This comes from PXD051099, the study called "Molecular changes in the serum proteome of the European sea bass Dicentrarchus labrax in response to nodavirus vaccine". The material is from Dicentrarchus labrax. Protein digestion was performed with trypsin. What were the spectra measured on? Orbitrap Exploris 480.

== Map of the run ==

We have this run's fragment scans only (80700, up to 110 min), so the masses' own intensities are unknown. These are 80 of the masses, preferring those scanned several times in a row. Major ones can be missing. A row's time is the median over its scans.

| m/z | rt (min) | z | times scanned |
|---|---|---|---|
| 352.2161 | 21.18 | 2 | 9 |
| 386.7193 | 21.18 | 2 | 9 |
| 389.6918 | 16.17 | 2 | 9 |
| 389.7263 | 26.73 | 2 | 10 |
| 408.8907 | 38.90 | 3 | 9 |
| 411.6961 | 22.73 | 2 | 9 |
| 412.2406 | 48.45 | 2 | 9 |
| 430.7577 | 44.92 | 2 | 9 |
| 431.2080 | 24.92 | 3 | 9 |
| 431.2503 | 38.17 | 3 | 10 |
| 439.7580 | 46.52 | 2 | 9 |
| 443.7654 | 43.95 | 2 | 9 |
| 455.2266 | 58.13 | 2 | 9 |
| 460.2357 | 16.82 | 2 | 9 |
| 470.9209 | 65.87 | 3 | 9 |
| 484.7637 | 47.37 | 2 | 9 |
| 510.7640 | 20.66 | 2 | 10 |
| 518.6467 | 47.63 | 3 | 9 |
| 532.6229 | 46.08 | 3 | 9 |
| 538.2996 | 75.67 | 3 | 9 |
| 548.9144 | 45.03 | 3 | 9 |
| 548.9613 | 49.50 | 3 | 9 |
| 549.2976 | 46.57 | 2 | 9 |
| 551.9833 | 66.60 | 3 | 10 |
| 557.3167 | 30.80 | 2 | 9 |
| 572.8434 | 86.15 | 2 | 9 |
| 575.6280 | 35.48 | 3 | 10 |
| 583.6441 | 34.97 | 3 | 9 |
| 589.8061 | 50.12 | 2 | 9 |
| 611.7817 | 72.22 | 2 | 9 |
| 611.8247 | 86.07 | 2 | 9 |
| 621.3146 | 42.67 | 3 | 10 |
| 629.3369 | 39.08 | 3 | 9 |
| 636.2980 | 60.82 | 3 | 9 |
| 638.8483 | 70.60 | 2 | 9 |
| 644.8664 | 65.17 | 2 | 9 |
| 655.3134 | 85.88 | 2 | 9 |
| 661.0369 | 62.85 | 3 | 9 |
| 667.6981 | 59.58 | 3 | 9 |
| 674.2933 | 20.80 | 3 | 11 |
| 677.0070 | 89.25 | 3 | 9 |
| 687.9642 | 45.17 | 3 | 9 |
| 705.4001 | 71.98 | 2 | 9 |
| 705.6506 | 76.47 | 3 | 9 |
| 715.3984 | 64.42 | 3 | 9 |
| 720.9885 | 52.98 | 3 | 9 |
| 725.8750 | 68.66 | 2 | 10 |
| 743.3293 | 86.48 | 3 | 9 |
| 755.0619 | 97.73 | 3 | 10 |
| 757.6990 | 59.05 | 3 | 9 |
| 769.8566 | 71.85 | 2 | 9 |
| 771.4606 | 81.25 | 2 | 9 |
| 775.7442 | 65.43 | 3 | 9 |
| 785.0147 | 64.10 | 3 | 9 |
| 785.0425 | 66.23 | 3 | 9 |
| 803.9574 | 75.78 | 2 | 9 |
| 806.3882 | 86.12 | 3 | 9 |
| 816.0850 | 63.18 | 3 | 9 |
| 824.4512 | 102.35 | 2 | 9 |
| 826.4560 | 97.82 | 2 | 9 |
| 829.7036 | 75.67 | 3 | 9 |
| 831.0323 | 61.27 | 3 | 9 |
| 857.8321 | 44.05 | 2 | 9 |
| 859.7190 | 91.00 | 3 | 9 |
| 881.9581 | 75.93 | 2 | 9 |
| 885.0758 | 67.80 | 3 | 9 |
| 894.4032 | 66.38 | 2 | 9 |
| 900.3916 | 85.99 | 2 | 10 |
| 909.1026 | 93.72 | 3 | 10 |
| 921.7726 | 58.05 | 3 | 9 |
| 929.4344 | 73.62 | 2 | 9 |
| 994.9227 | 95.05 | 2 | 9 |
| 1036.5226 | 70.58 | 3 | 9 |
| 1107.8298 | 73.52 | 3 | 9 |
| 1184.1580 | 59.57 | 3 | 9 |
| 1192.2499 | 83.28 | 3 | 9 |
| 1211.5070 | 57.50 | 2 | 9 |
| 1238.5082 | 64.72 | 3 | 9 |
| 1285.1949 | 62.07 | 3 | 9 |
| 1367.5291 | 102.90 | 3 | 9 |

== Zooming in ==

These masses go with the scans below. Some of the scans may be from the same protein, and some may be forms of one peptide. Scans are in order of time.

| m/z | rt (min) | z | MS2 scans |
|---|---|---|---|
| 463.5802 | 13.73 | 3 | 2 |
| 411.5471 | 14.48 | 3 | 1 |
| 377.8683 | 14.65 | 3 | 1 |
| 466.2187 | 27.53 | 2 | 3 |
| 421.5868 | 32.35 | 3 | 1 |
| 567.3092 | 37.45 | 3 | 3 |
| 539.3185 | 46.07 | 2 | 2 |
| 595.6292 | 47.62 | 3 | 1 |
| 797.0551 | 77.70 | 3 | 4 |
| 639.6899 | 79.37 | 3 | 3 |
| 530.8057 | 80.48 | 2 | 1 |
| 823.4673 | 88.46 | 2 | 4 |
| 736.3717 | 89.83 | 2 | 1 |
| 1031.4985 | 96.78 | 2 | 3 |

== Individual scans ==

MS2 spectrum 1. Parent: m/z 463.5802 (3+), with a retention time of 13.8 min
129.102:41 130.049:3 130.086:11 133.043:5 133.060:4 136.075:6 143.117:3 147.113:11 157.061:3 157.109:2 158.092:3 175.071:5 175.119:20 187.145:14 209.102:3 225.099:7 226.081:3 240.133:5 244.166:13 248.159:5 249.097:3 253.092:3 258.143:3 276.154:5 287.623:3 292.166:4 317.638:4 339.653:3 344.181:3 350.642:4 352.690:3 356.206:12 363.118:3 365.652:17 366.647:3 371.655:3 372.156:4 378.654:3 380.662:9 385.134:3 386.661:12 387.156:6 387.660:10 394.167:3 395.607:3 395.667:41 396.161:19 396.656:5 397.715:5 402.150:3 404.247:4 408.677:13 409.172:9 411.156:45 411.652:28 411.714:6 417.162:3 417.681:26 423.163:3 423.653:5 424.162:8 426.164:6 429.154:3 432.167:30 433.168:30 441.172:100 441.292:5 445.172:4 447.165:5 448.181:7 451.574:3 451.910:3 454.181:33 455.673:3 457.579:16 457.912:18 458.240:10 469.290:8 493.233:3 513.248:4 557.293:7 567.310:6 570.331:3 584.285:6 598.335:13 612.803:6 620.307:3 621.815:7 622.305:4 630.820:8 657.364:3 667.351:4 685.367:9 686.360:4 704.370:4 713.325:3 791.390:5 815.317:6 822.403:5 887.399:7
Possible sequences:
1. RAQLESHYKEK, probability 99%
Matched peaks:
129.102,y1-H2O
457.912,parent-NH3^3+
457.579,parent-H2O^3+
598.335,b5
356.206,b3
147.113,y1
130.086,y1-NH3
685.367,b6
469.290,b4
557.293,b9^2+
621.815,b10^2+
567.310,y4
411.714,b7^2+
136.075,immonium Y
612.803,b10-H2O^2+
791.390,y6
276.154,y2
441.292,a4
404.247,y3
667.351,b6-H2O
704.370,y5
686.360,y5-H2O
344.181,y5-NH3^2+
258.143,y2-H2O
352.690,y5^2+
657.364,a6

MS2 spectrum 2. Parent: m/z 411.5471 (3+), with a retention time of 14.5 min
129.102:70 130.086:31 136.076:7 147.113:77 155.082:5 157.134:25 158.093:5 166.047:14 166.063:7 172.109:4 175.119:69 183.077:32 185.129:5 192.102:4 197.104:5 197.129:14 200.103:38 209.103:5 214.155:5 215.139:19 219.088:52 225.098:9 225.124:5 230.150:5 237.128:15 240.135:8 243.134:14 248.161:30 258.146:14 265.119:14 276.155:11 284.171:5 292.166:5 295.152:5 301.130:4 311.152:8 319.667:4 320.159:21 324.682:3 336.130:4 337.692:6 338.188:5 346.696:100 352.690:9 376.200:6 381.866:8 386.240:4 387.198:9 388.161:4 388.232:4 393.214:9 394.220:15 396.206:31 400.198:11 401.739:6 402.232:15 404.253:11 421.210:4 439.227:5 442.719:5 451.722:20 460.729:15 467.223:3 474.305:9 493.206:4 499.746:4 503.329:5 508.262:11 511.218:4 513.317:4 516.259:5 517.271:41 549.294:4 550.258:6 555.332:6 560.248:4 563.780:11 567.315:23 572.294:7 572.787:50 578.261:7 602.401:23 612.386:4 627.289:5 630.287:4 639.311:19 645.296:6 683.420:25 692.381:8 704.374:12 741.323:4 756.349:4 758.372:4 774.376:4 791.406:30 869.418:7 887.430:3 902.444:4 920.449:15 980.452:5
Relative to scan 1, this peptide measures about 156.10 Da lighter. The peaks in common include that scan's y1, y2, y3, y4, y5, y5^2+ and y6. Shifted by that mass: that scan's b3 to 200.103 (b2 here).
Possible sequences:
1. AQLESHYKEK, probability 99%
Matched peaks:
147.113,y1
129.102,y1-H2O
572.787,y9-NH3^2+
517.271,y8^2+
200.103,b2
183.077,b2-NH3
130.086,y1-NH3
396.206,y6^2+
791.406,y6
567.315,y4
451.722,y7-H2O^2+
460.729,y7^2+
920.449,y7
258.146,y2-H2O
704.374,y5
404.253,y3
276.155,y2
508.262,y8-H2O^2+
352.690,y5^2+
387.198,y6-H2O^2+
136.076,immonium Y
572.294,y9-H2O^2+
516.259,internal SHYK
172.109,a2
388.161,internal SHY
774.376,y6-NH3
386.240,y3-H2O
902.444,y7-H2O
421.210,internal YKE
467.223,internal LESH

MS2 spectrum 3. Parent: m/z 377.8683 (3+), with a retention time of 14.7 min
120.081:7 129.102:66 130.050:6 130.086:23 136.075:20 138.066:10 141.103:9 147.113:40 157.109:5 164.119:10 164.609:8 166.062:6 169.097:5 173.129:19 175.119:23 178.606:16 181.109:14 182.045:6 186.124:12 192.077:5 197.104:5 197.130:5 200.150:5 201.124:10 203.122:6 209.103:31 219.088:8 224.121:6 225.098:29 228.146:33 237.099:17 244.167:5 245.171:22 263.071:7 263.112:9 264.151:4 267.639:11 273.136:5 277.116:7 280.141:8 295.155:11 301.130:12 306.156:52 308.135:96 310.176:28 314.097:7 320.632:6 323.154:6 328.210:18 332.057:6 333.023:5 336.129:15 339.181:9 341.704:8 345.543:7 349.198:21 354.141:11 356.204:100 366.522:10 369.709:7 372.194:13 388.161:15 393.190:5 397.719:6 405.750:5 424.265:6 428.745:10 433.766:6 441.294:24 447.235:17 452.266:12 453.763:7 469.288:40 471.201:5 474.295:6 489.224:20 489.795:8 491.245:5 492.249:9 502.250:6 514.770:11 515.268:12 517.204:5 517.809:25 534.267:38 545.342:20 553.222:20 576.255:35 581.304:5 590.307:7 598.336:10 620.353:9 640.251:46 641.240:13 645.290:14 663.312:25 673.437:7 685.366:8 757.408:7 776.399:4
Compared with scan 1, this peptide measures about 257.14 Da lighter. Recurring here: scan 1's b3, b4, b5, b6 and y1. Moved by the same mass, divided by the ion's charge: that scan's y4 to 310.176 (y2 here), y5 to 447.235 (y3 here), y5^2+ to 224.121 (y3^2+ here), y6 to 534.267 (y4 here).
Possible sequences:
1. RAQLESHYK, probability 99%
Matched peaks:
356.204,b3
129.102,y1-H2O
147.113,y1
469.288,b4
534.267,y4
228.146,b2
310.176,y2
663.312,y5
441.294,a4
130.086,y1-NH3
136.075,immonium Y
328.210,a3
447.235,y3
178.606,b3^2+
388.161,internal SHY
336.129,internal ESH-H2O
372.194,parent-NH3^3+
452.266,b4-NH3
354.141,internal ESH
267.639,y4^2+
598.336,b5
339.181,b3-NH3
685.366,b6
323.154,y5-H2O^2+
224.121,y3^2+
581.304,b5-NH3
200.150,a2
517.204,internal ESHY
776.399,y6

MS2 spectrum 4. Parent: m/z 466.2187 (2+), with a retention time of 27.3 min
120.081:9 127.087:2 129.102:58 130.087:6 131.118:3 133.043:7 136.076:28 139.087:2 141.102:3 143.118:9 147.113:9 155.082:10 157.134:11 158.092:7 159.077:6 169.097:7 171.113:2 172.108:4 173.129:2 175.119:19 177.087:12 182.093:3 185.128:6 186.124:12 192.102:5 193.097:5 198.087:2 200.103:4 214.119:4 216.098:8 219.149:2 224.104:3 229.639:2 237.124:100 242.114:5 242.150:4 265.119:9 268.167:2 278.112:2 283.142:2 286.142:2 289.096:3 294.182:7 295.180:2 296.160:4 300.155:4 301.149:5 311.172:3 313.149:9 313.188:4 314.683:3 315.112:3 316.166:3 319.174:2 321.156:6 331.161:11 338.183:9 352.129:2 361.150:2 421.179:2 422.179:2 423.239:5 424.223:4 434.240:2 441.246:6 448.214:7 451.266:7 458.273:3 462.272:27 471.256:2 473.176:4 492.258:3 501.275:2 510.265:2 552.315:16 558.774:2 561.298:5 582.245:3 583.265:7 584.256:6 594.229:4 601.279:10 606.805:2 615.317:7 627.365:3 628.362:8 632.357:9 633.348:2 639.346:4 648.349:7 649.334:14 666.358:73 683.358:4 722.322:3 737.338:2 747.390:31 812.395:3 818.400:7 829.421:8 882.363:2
Possible sequences:
1. QALQC[Carbamidomethyl]PGSA, probability 75%
Matched peaks:
177.087,y2
331.161,y4
601.279,b5
313.149,y4-H2O
216.098,y3-H2O
133.043,immonium C(cam)
583.265,b5-H2O
159.077,y2-H2O
584.256,b5-NH3
441.246,b4
423.239,b4-H2O
313.188,b3
200.103,b2
296.160,b3-NH3
172.108,a2
424.223,b4-NH3
182.093,b2-H2O
295.180,b3-H2O
737.338,b7-H2O

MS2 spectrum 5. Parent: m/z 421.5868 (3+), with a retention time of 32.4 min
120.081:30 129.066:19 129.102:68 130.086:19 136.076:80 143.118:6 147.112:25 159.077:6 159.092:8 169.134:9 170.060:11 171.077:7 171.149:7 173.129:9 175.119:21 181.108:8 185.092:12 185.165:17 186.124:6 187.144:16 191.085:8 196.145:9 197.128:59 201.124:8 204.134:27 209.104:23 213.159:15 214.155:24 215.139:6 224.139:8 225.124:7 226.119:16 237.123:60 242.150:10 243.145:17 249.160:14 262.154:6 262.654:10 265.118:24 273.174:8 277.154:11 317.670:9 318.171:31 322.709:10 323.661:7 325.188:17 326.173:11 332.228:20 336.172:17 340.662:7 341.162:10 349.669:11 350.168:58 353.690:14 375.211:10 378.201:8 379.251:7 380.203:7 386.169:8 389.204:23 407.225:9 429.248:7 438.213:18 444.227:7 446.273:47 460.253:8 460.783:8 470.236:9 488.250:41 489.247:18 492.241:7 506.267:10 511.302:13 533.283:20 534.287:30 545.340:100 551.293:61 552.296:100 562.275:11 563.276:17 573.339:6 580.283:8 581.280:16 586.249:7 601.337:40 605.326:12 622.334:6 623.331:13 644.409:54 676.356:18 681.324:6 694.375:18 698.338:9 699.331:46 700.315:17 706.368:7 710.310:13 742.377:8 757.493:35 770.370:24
Possible sequences:
1. QITYLVVNKGK, probability 99%
Matched peaks:
545.340,y5
136.076,immonium Y
129.102,y1-H2O
644.409,y6
446.273,y4
488.250,b4-H2O
601.337,b5-H2O
757.493,y7
204.134,y2
147.112,y1
214.155,a2
332.228,y3
130.086,y1-NH3
325.188,b3-H2O
511.302,y9^2+
326.173,b3-NH3
322.709,y6^2+
242.150,b2
460.783,y8^2+
273.174,y5^2+
378.201,internal ITY
224.139,b2-H2O
429.248,y4-NH3
379.251,y7^2+
225.124,b2-NH3
186.124,y2-H2O

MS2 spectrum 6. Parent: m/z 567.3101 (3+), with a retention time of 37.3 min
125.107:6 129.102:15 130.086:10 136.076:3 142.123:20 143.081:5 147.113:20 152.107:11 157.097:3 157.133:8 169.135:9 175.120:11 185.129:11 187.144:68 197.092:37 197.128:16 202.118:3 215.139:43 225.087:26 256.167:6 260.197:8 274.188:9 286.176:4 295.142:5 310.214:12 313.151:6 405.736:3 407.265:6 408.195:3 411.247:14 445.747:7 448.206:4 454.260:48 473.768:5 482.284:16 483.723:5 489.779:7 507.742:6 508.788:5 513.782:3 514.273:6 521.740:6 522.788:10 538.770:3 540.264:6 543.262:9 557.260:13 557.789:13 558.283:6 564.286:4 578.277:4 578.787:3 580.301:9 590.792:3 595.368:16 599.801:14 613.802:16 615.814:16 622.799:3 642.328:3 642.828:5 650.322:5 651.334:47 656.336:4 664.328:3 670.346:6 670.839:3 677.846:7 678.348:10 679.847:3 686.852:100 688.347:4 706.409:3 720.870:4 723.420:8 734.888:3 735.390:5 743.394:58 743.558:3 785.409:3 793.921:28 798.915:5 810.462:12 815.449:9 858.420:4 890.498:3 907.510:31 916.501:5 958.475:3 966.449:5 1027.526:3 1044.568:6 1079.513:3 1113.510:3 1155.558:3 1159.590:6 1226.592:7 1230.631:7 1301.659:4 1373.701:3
Possible sequences:
1. LTIAAADQTHRDFIK, probability 99%
Matched peaks:
686.852,y12^2+
187.144,a2
743.394,y13^2+
651.334,y11^2+
215.139,b2
793.921,y14^2+
147.113,y1
615.814,y10^2+
197.128,b2-H2O
129.102,y1-H2O
310.214,b3-H2O
185.129,internal IA
130.086,y1-NH3
522.788,y8^2+
678.348,y12-H2O^2+ isotope
815.449,y6
580.301,y9^2+
260.197,y2
157.133,internal IA-CO
1230.631,y10
677.846,y12-H2O^2+
407.265,y3
1044.568,y8
256.167,internal IAA
1159.590,y9
514.273,y8-NH3^2+
916.501,y7
642.828,y11-NH3^2+
143.081,internal AA
735.390,y13-NH3^2+ isotope
1301.659,y11
286.176,internal TIA
720.870,b13^2+
734.888,y13-NH3^2+
642.328,y11-H2O^2+
785.409,y14-NH3^2+
1027.526,y8-NH3
513.782,y8-H2O^2+

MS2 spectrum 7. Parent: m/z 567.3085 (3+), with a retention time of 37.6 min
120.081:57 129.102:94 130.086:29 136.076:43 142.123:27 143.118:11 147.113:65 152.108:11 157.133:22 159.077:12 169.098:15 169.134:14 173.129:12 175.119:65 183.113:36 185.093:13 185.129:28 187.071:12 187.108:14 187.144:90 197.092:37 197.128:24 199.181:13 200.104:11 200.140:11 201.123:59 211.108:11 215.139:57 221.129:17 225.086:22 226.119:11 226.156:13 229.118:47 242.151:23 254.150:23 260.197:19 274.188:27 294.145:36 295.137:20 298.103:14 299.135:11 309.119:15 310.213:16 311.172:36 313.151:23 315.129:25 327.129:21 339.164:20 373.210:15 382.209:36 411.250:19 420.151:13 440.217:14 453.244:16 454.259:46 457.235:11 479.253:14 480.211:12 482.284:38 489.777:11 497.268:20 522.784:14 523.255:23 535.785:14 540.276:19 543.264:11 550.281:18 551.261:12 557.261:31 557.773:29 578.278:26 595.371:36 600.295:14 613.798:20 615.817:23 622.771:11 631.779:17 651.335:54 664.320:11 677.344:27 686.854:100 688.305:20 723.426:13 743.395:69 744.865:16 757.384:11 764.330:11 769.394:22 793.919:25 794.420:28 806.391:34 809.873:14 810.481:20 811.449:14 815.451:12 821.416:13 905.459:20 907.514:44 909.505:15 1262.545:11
The same precursor as scan 6 and at about the same time. Recurring here: scan 6's y2, y6, y8^2+, y10^2+, y11^2+, y12^2+, y13^2+ and y14^2+.
Possible sequences:
1. LTIAAADQTHRDFIK, probability 99%
Matched peaks:
686.854,y12^2+
129.102,y1-H2O
187.144,a2
743.395,y13^2+
147.113,y1
215.139,b2
120.081,immonium F
651.335,y11^2+
130.086,y1-NH3
794.420,y14^2+ isotope
793.919,y14^2+
315.129,internal ADQ
197.128,b2-H2O
615.817,y10^2+
260.197,y2
310.213,b3-H2O
522.784,y8^2+
815.451,y6

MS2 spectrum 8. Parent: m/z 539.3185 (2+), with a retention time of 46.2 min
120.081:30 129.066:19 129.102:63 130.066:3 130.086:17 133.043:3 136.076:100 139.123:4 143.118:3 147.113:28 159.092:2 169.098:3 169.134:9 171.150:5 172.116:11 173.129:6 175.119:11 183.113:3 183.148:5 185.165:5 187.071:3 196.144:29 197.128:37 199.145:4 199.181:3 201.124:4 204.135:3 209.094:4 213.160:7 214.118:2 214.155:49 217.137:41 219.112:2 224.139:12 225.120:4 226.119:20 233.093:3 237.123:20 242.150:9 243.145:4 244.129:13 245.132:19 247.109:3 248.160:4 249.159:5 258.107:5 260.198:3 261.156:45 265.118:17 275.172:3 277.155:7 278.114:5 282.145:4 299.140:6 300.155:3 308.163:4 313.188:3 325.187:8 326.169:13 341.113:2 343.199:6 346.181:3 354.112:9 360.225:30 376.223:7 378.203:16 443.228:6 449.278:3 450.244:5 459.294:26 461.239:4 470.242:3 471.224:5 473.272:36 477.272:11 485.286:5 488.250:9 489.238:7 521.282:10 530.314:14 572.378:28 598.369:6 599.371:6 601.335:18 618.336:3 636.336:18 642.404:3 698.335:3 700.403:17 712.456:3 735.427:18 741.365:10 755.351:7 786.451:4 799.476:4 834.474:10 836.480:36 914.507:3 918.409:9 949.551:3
Compared with scan 5, the neutral mass is about 185.12 Da lighter. The peaks in common include scan 5's b2 and y1. Moved by the same mass: scan 5's y4 to 261.156 (y2 here), y5 to 360.225 (y3 here), y6 to 459.294 (y4 here), y7 to 572.378 (y5 here).
Possible sequences:
1. QITYLVVNK, probability 99%
Matched peaks:
136.076,immonium Y
129.102,y1-H2O
214.155,a2
261.156,y2
836.480,y7
360.225,y3
147.113,y1
572.378,y5
459.294,y4
237.123,internal TY-CO
601.335,b5-H2O
130.086,y1-NH3
700.403,b6-H2O
265.118,internal TY
378.203,internal ITY
530.314,parent-H2O^2+
326.169,b3-NH3
244.129,y2-NH3
224.139,b2-H2O
477.272,internal TYLV
242.150,b2
488.250,b4-H2O
325.187,b3-H2O
277.155,internal YL
376.223,internal YLV
489.238,b4-NH3
213.160,internal LV
343.199,b3
249.159,internal YL-CO
171.150,internal VV-CO
185.165,internal LV-CO
799.476,b7-H2O
225.120,b2-NH3
243.145,y2-H2O
199.145,internal VV
247.109,internal TY-H2O
914.507,b8-NH3
313.188,internal VVN
214.118,internal VN

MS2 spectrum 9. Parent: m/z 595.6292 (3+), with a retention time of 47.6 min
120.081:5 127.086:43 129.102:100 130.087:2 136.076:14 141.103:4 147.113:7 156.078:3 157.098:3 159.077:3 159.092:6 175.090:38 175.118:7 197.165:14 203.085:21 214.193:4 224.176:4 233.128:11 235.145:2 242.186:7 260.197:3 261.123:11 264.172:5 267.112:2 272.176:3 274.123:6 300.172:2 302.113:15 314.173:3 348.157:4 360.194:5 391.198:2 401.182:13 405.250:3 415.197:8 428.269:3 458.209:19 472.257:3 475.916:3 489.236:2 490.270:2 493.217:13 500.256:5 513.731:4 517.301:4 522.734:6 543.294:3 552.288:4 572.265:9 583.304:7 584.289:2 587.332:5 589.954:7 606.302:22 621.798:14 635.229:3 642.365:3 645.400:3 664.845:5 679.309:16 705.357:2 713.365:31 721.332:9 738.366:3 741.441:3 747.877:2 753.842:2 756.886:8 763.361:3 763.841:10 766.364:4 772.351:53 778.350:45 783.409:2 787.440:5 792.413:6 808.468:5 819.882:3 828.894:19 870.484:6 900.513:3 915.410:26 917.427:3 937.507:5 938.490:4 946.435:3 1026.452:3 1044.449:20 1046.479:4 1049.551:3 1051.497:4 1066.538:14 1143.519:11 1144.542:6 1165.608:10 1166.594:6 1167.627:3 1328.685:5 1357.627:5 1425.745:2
Possible sequences:
1. KIWDVVEHGDIGC[Carbamidomethyl]TR, probability 99%
Matched peaks:
772.351,y13^2+
778.350,y7
915.410,y8
606.302,y5
1044.449,y9
828.894,y14^2+
458.209,y8^2+
679.309,y12^2+
621.798,y11^2+
493.217,y4
401.182,internal WDV
1143.519,y10
763.841,y13-NH3^2+
721.332,y6
572.265,y10^2+
415.197,internal IWD
242.186,b2
589.954,parent-NH3^3+
175.118,y1
159.092,immonium W
870.484,b7
522.734,y9^2+
1357.627,y12
513.731,y9-H2O^2+
214.193,a2
224.176,b2-H2O
543.294,b4
1026.452,y9-H2O
741.441,b6
642.365,b5
314.173,internal DVV
763.361,y13-H2O^2+
819.882,y14-H2O^2+
428.269,b3
Looks chimeric with: AMASPYVEEYKEQLK/3 at m/z 595.96, with y1 147.113, b2 203.085, y2 260.197, b3 274.123, y4 517.301, y8 1066.538, y9 1165.608

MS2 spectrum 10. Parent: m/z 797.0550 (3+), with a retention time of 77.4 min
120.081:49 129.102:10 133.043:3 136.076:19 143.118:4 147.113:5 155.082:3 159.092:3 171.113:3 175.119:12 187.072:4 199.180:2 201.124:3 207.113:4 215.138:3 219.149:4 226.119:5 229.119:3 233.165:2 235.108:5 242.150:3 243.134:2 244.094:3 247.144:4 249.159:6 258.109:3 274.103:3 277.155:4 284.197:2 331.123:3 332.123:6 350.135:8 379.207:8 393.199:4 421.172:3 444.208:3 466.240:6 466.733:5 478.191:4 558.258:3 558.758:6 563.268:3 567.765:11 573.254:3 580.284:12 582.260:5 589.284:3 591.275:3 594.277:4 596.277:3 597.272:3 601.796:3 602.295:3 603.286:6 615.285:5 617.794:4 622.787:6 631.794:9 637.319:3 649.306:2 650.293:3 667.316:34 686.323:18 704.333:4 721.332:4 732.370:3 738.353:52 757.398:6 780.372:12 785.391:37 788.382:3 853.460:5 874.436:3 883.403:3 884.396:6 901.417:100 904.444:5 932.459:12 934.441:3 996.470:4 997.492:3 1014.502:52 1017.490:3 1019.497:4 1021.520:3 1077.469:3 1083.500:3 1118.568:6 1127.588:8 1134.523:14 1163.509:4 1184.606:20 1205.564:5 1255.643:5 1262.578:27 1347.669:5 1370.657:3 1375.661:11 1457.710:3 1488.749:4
Possible sequences:
1. GGGRDATAVFSDAGLLYASNSGFR, probability 99%
Matched peaks:
901.417,y8
1014.502,y9
738.353,y7
120.081,immonium F
785.391,b9
667.316,y6
1262.578,b14
1184.606,y11
136.076,immonium Y
686.323,b8
1134.523,b12
175.119,y1
580.284,y5
932.459,b10
567.765,b12^2+
1375.661,b15
631.794,b14^2+
379.207,y3
350.135,internal FSD
1127.588,y10
757.398,a9
558.758,b12-H2O^2+
332.123,internal FSD-H2O
603.286,b13^2+
884.396,y8-NH3
466.240,y4
249.159,internal LY-CO
622.787,b14-H2O^2+
235.108,internal FS
1205.564,b13
615.285,b7
1255.643,y12
1347.669,a15
466.733,b10^2+
594.277,b13-H2O^2+
219.149,internal VF-CO
143.118,internal AV-CO
393.199,b9^2+
1019.497,b11
207.113,internal FS-CO
1488.749,b16
247.144,internal VF
187.072,internal DA
277.155,internal LY
721.332,y7-NH3
242.150,internal AGL
171.113,internal AV
1457.710,y14
883.403,y8-H2O
331.123,internal SDAG
244.094,internal DAG
650.293,y6-NH3
421.172,internal FSDA
597.272,b7-H2O
274.103,internal SDA
649.306,y6-H2O
284.197,internal GLL
Looks chimeric with: LEPPEAQM[Oxidation]EC[Carbamidomethyl]APGALPEMFTR/3 at m/z 797.37, with b2 243.134, b6 637.319, y6 780.372, y9 1021.520, y10 1118.568

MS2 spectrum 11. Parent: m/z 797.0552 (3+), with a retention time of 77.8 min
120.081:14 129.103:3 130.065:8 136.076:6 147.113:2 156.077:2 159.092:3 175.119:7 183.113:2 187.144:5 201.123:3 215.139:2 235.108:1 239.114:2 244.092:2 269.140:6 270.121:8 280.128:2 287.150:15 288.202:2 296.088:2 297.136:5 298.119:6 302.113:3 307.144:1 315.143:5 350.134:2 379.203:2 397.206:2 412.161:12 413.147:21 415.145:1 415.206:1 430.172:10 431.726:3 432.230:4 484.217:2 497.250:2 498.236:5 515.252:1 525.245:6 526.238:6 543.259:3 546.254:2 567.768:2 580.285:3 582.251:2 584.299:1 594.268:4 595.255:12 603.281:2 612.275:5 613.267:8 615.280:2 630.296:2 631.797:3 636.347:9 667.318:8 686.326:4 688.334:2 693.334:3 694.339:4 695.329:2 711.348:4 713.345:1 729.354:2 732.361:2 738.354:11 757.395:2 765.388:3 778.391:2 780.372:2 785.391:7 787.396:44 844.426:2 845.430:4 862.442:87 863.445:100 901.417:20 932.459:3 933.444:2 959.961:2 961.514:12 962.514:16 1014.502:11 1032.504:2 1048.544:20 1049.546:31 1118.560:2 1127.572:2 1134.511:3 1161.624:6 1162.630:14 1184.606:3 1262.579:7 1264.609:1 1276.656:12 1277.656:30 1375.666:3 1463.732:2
The same precursor as scan 10 and at about the same time. Shared peaks include scan 10's b15, y1, y5, y6, y7, y8, y9 and y11.
Possible sequences:
1. GGGRDATAVFSDAGLLYASNSGFR, probability 99%
Matched peaks:
901.417,y8
120.081,immonium F
1014.502,y9
738.354,y7
667.318,y6
785.391,b9
175.119,y1
1262.579,b14
136.076,immonium Y
686.326,b8
1184.606,y11
1375.666,b15
631.797,b14^2+
1134.511,b12
932.459,b10
580.285,y5
688.334,b15^2+
567.768,b12^2+
615.280,b7
156.077,b4-NH3^2+
729.354,y14^2+
603.281,b13^2+
757.395,a9
584.299,y11-NH3^2+
Looks chimeric with: QWDLSVPEGYQLR/2 at m/z 795.90, with y2 288.202, b2 315.143, b3 430.172, b4 543.259, y5 636.347, y6 765.388, y7 862.442, y8 961.514, y9 1048.544, y10 1161.624, y11 1276.656

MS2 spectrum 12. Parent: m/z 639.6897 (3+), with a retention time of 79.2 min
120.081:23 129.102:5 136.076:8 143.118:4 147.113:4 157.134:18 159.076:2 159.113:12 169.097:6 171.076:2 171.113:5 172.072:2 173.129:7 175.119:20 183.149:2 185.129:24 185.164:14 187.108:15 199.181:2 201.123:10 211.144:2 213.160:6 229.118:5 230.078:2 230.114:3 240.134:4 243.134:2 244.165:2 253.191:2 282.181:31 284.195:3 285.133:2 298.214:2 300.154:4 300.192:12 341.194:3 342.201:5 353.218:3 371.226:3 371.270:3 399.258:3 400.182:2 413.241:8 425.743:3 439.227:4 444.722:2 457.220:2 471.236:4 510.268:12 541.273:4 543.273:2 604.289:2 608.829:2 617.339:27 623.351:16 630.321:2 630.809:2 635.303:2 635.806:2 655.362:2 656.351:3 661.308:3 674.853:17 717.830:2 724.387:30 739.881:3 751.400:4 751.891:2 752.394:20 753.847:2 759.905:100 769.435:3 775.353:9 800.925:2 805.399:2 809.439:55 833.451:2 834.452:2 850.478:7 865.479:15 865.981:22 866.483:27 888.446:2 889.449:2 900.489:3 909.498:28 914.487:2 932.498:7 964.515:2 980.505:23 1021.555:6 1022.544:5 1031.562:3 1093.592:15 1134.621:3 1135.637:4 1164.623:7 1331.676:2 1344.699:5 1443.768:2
Possible sequences:
1. VSLVAVDNAVYLLNRDR, probability 99%
Matched peaks:
759.905,y13^2+
809.439,y14^2+
282.181,b3-H2O
724.387,y12^2+
909.498,y16^2+
617.339,y10^2+
866.483,y15^2+ isotope
865.981,y15^2+
175.119,y1
674.853,y11^2+
187.108,b2
185.164,internal LV-CO
159.113,a2
300.192,b3
201.123,internal SL
136.076,immonium Y
932.498,y7-NH3
173.129,internal SL-CO
169.097,b2-H2O
213.160,internal LV
171.113,internal VA
143.118,internal VA-CO
371.226,internal SLVA
656.351,y5-NH3
284.195,internal LVA
769.435,y6-NH3
1031.562,y8-NH3
399.258,b4
900.489,y16-H2O^2+
1331.676,y11-NH3
400.182,internal AVDN
655.362,y5-H2O
800.925,y14-NH3^2+
608.829,y10-NH3^2+
230.078,internal DN
Looks chimeric with: LALDLEIATYR/2 at m/z 639.36, with b2 185.129, b3 298.214, b4 413.241, y3 439.227, y4 510.268, y5 623.351, y6 752.394, y7 865.479, y8 980.505, y9 1093.592, y10 1164.623

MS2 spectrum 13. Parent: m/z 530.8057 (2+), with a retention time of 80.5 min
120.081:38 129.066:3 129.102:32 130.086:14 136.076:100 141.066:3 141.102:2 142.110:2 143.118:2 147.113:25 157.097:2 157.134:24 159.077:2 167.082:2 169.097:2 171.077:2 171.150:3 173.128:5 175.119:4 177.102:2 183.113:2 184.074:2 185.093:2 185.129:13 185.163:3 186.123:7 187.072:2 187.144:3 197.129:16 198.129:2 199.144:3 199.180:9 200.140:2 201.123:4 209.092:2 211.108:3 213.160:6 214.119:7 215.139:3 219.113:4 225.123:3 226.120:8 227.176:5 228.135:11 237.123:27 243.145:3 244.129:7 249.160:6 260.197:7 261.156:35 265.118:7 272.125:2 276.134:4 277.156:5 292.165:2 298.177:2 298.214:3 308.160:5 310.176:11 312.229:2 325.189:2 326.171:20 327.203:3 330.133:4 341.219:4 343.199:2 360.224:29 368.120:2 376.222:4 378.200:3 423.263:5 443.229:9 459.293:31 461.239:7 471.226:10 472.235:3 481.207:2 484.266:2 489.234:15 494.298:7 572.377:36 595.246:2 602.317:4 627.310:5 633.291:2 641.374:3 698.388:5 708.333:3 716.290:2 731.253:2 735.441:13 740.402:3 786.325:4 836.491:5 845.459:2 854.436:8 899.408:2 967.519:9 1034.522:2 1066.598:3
Against scan 8, the neutral mass is about 17.03 Da lighter. Recurring here: that scan's y1, y2, y3, y4, y5 and y7. Moved by the same mass: that scan's b2 to 225.123, b3 to 326.171.
Possible sequences:
1. [Gln->pyro-Glu]-QITYLVVNK, probability 99%
Matched peaks:
136.076,immonium Y
572.377,y5
261.156,y2
129.102,y1-H2O
459.293,y4
360.224,y3
237.123,internal TY-CO
147.113,y1
326.171,b3
197.129,a2
489.234,b4
130.086,y1-NH3
735.441,y6
471.226,b4-H2O
265.118,internal TY
244.129,y2-NH3
186.123,internal VN-CO
461.239,a4
214.119,internal VN
249.160,internal YL-CO
213.160,internal LV
277.156,internal YL
308.160,b3-H2O
836.491,y7
376.222,internal YLV
602.317,b5
378.200,internal ITY
225.123,b2
185.163,internal LV-CO
243.145,y2-H2O
215.139,internal IT
187.144,internal IT-CO
199.144,internal VV
171.150,internal VV-CO
343.199,y3-NH3
198.129,a2 isotope
312.229,internal LVV
298.177,a3

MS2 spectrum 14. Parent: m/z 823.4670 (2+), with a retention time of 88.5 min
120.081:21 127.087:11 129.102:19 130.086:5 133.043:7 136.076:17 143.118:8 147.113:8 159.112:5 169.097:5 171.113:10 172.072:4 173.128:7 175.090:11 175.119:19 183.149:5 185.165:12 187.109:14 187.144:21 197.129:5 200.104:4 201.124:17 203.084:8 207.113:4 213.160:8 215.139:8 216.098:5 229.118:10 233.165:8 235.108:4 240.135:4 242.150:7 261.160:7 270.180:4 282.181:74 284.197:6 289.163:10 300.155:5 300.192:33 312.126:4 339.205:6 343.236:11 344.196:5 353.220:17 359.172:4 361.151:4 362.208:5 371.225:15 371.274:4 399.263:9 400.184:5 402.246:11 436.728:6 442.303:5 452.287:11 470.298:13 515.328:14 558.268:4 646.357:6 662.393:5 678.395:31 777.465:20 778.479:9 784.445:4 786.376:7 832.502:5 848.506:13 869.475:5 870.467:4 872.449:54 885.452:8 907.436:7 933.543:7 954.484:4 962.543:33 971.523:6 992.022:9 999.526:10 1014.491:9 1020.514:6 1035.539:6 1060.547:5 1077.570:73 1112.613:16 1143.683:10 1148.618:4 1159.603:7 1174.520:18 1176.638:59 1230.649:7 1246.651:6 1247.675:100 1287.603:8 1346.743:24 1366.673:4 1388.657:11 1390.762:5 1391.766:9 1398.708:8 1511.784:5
Relative to scan 12, this peptide measures about 271.13 Da lighter. The peaks in common include that scan's b2, b3, b4 and y1.
Possible sequences:
1. VSLVAVDNAVYLLNR, probability 99%
Matched peaks:
1247.675,y11
282.181,b3-H2O
1077.570,y9
1176.638,y10
962.543,y8
300.192,b3
678.395,y5
1346.743,y12
777.465,y6
175.119,y1
201.124,internal SL
136.076,immonium Y
515.328,y4
187.109,b2
848.506,y7
470.298,b5
185.165,internal LV-CO
402.246,y3
452.287,b5-H2O
289.163,y2
171.113,internal VA
399.263,b4
143.118,internal VA-CO
213.160,internal LV
173.128,internal SL-CO
1230.649,y11-NH3
1159.603,y10-NH3
284.197,internal LVA
1060.547,y9-NH3
169.097,b2-H2O
442.303,a5
869.475,b9
159.112,a2
400.184,internal AVDN
270.180,internal VAV
Looks chimeric with: SFVISHITNILSSTVPETQELR/3 at m/z 824.44, with b2 235.108, y5 646.357, y7 872.449, y8 971.523, b9 999.526, b10 1112.613

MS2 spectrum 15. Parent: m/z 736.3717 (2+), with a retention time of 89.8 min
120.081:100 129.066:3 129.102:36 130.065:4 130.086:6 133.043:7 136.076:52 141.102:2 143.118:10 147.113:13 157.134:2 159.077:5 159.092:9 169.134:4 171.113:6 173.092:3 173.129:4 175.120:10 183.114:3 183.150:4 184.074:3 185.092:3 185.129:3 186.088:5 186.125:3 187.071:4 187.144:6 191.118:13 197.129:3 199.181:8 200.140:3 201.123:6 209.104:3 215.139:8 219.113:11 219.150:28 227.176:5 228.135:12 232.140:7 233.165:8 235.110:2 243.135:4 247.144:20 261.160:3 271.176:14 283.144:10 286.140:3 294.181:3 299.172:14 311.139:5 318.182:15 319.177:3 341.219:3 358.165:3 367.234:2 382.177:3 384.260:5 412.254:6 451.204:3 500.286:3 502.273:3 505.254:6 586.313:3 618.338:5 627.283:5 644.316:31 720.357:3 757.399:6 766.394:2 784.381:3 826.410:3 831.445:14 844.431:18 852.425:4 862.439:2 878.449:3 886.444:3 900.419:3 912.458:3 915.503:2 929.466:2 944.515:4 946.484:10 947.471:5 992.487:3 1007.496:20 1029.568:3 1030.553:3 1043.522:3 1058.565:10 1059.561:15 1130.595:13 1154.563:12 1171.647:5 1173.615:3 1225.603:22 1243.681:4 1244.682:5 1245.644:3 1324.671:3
Possible sequences:
1. FVAFYSIPWEGR, probability 99%
Matched peaks:
120.081,immonium F
136.076,immonium Y
644.316,y5
219.150,a2
1225.603,y10
247.144,b2
1007.496,y8
844.431,y7
318.182,b3
191.118,internal AF-CO
1154.563,y9
219.113,internal AF
283.144,internal FY-CO
143.118,internal VA-CO
175.120,y1
159.092,immonium W
232.140,y2
201.123,internal SI
171.113,internal VA
757.399,y6
159.077,internal EG-CO
627.283,y5-NH3
311.139,internal FY
187.071,internal EG
173.129,internal SI-CO
382.177,internal AFY
1324.671,y11
183.114,internal SI-H2O

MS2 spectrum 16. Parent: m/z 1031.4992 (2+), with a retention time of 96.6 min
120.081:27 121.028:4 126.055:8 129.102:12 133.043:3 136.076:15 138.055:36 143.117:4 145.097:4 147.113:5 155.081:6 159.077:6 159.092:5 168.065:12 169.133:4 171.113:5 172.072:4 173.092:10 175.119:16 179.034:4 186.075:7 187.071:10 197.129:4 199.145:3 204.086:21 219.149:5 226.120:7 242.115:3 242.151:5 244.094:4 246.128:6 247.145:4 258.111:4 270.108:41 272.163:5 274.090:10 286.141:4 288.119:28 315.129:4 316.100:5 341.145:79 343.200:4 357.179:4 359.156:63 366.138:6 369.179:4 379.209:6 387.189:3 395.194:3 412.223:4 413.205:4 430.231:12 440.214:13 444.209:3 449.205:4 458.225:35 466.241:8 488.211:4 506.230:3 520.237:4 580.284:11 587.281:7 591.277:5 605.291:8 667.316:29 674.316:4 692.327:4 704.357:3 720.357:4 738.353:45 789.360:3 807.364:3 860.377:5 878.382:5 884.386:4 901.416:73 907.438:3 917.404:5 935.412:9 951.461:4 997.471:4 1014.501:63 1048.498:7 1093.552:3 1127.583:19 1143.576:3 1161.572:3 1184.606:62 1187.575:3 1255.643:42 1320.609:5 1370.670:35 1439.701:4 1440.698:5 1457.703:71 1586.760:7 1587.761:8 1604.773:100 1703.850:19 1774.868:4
Relative to scan 10, the neutral mass is about 327.16 Da lighter. The peaks in common include scan 10's y6, y7, y8, y9, y10, y11, y12 and y14. Moved by the same mass: scan 10's b7 to 288.119 (b3 here), b8 to 359.156 (b4 here), b9 to 458.225 (b5 here), b10 to 605.291 (b6 here), b11 to 692.327 (b7 here).
Possible sequences:
1. DATAVFSDAGLLYASNSGFR, probability 99%
Matched peaks:
1604.773,y15
341.145,b4-H2O
901.416,y8
1457.703,y14
359.156,b4
1014.501,y9
1184.606,y11
738.353,y7
1255.643,y12
270.108,b3-H2O
1370.670,y13
458.225,b5
667.316,y6
288.119,b3
120.081,immonium F
1127.583,y10
1703.850,y16
175.119,y1
136.076,immonium Y
440.214,b5-H2O
430.231,a5
580.284,y5
173.092,internal AT
187.071,b2
935.412,b10
466.241,y4
1587.761,y15-H2O isotope
605.291,b6
587.281,b6-H2O
1586.760,y15-H2O
1048.498,b11
159.077,a2
379.209,y3
155.081,internal AT-H2O
171.113,internal AV
917.404,b10-H2O
272.163,internal TAV
242.151,internal AGL
878.382,b9
860.377,b9-H2O
219.149,internal VF-CO
1440.698,y14-H2O isotope
244.094,internal DAG
1774.868,y17
692.327,b7
1439.701,y14-H2O
143.117,internal AV-CO
145.097,internal AT-CO
674.316,b7-H2O
357.179,internal DAGL
449.205,internal VFSD
247.145,internal VF
884.386,y8-NH3
997.471,y9-NH3
343.200,internal ATAV
1161.572,b12
1143.576,b12-H2O

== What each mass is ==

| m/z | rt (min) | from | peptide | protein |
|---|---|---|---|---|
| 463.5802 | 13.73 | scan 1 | RAQLESHYKEK | Complement component c3b, tandem duplicate 1 (A0A8C4GSL5) |
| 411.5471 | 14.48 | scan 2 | AQLESHYKEK | Complement component c3b, tandem duplicate 1 (A0A8C4GSL5) |
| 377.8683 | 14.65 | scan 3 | RAQLESHYK | Complement component c3b, tandem duplicate 1 (A0A8C4GSL5) |
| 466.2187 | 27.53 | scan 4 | QALQC[Carbamidomethyl]PGSA (uncertain) | Complement component c3b, tandem duplicate 1 (A0A8C4GSL5), if the peptide is right |
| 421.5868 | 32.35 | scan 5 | QITYLVVNKGK | Complement component c3b, tandem duplicate 1 (A0A8C4GSL5) |
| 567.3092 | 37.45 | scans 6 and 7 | LTIAAADQTHRDFIK | Complement component c3b, tandem duplicate 1 (A0A8C4GSL5) |
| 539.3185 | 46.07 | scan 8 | QITYLVVNK | Complement component c3b, tandem duplicate 1 (A0A8C4GSL5) |
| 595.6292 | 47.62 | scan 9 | KIWDVVEHGDIGC[Carbamidomethyl]TR | Complement component c3b, tandem duplicate 1 (A0A8C4GSL5) |
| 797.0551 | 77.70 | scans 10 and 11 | GGGRDATAVFSDAGLLYASNSGFR | Complement component c3b, tandem duplicate 1 (A0A8C4GSL5) |
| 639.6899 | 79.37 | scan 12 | VSLVAVDNAVYLLNRDR | Complement component c3b, tandem duplicate 1 (A0A8C4GSL5) |
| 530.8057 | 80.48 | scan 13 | [Gln->pyro-Glu]-QITYLVVNK | Complement component c3b, tandem duplicate 1 (A0A8C4GSL5) |
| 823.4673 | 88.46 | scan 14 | VSLVAVDNAVYLLNR | Complement component c3b, tandem duplicate 1 (A0A8C4GSL5) |
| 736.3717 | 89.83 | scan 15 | FVAFYSIPWEGR | Complement component c3b, tandem duplicate 1 (A0A8C4GSL5) |
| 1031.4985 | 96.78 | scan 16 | DATAVFSDAGLLYASNSGFR | Complement component c3b, tandem duplicate 1 (A0A8C4GSL5) |

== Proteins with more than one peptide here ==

- Scans 1, 2, 3, 5, 6, 7, 8, 9, 10, 11, 12, 13, 14, 15 and 16: 12 peptides of Complement component c3b, tandem duplicate 1 (LOC127354096, A0A8C4GSL5). These scans cover residues 500-525, 556-567, 617-633, 638-676 and 701-711 of its 1784 residues. Scan 4 may belong here too.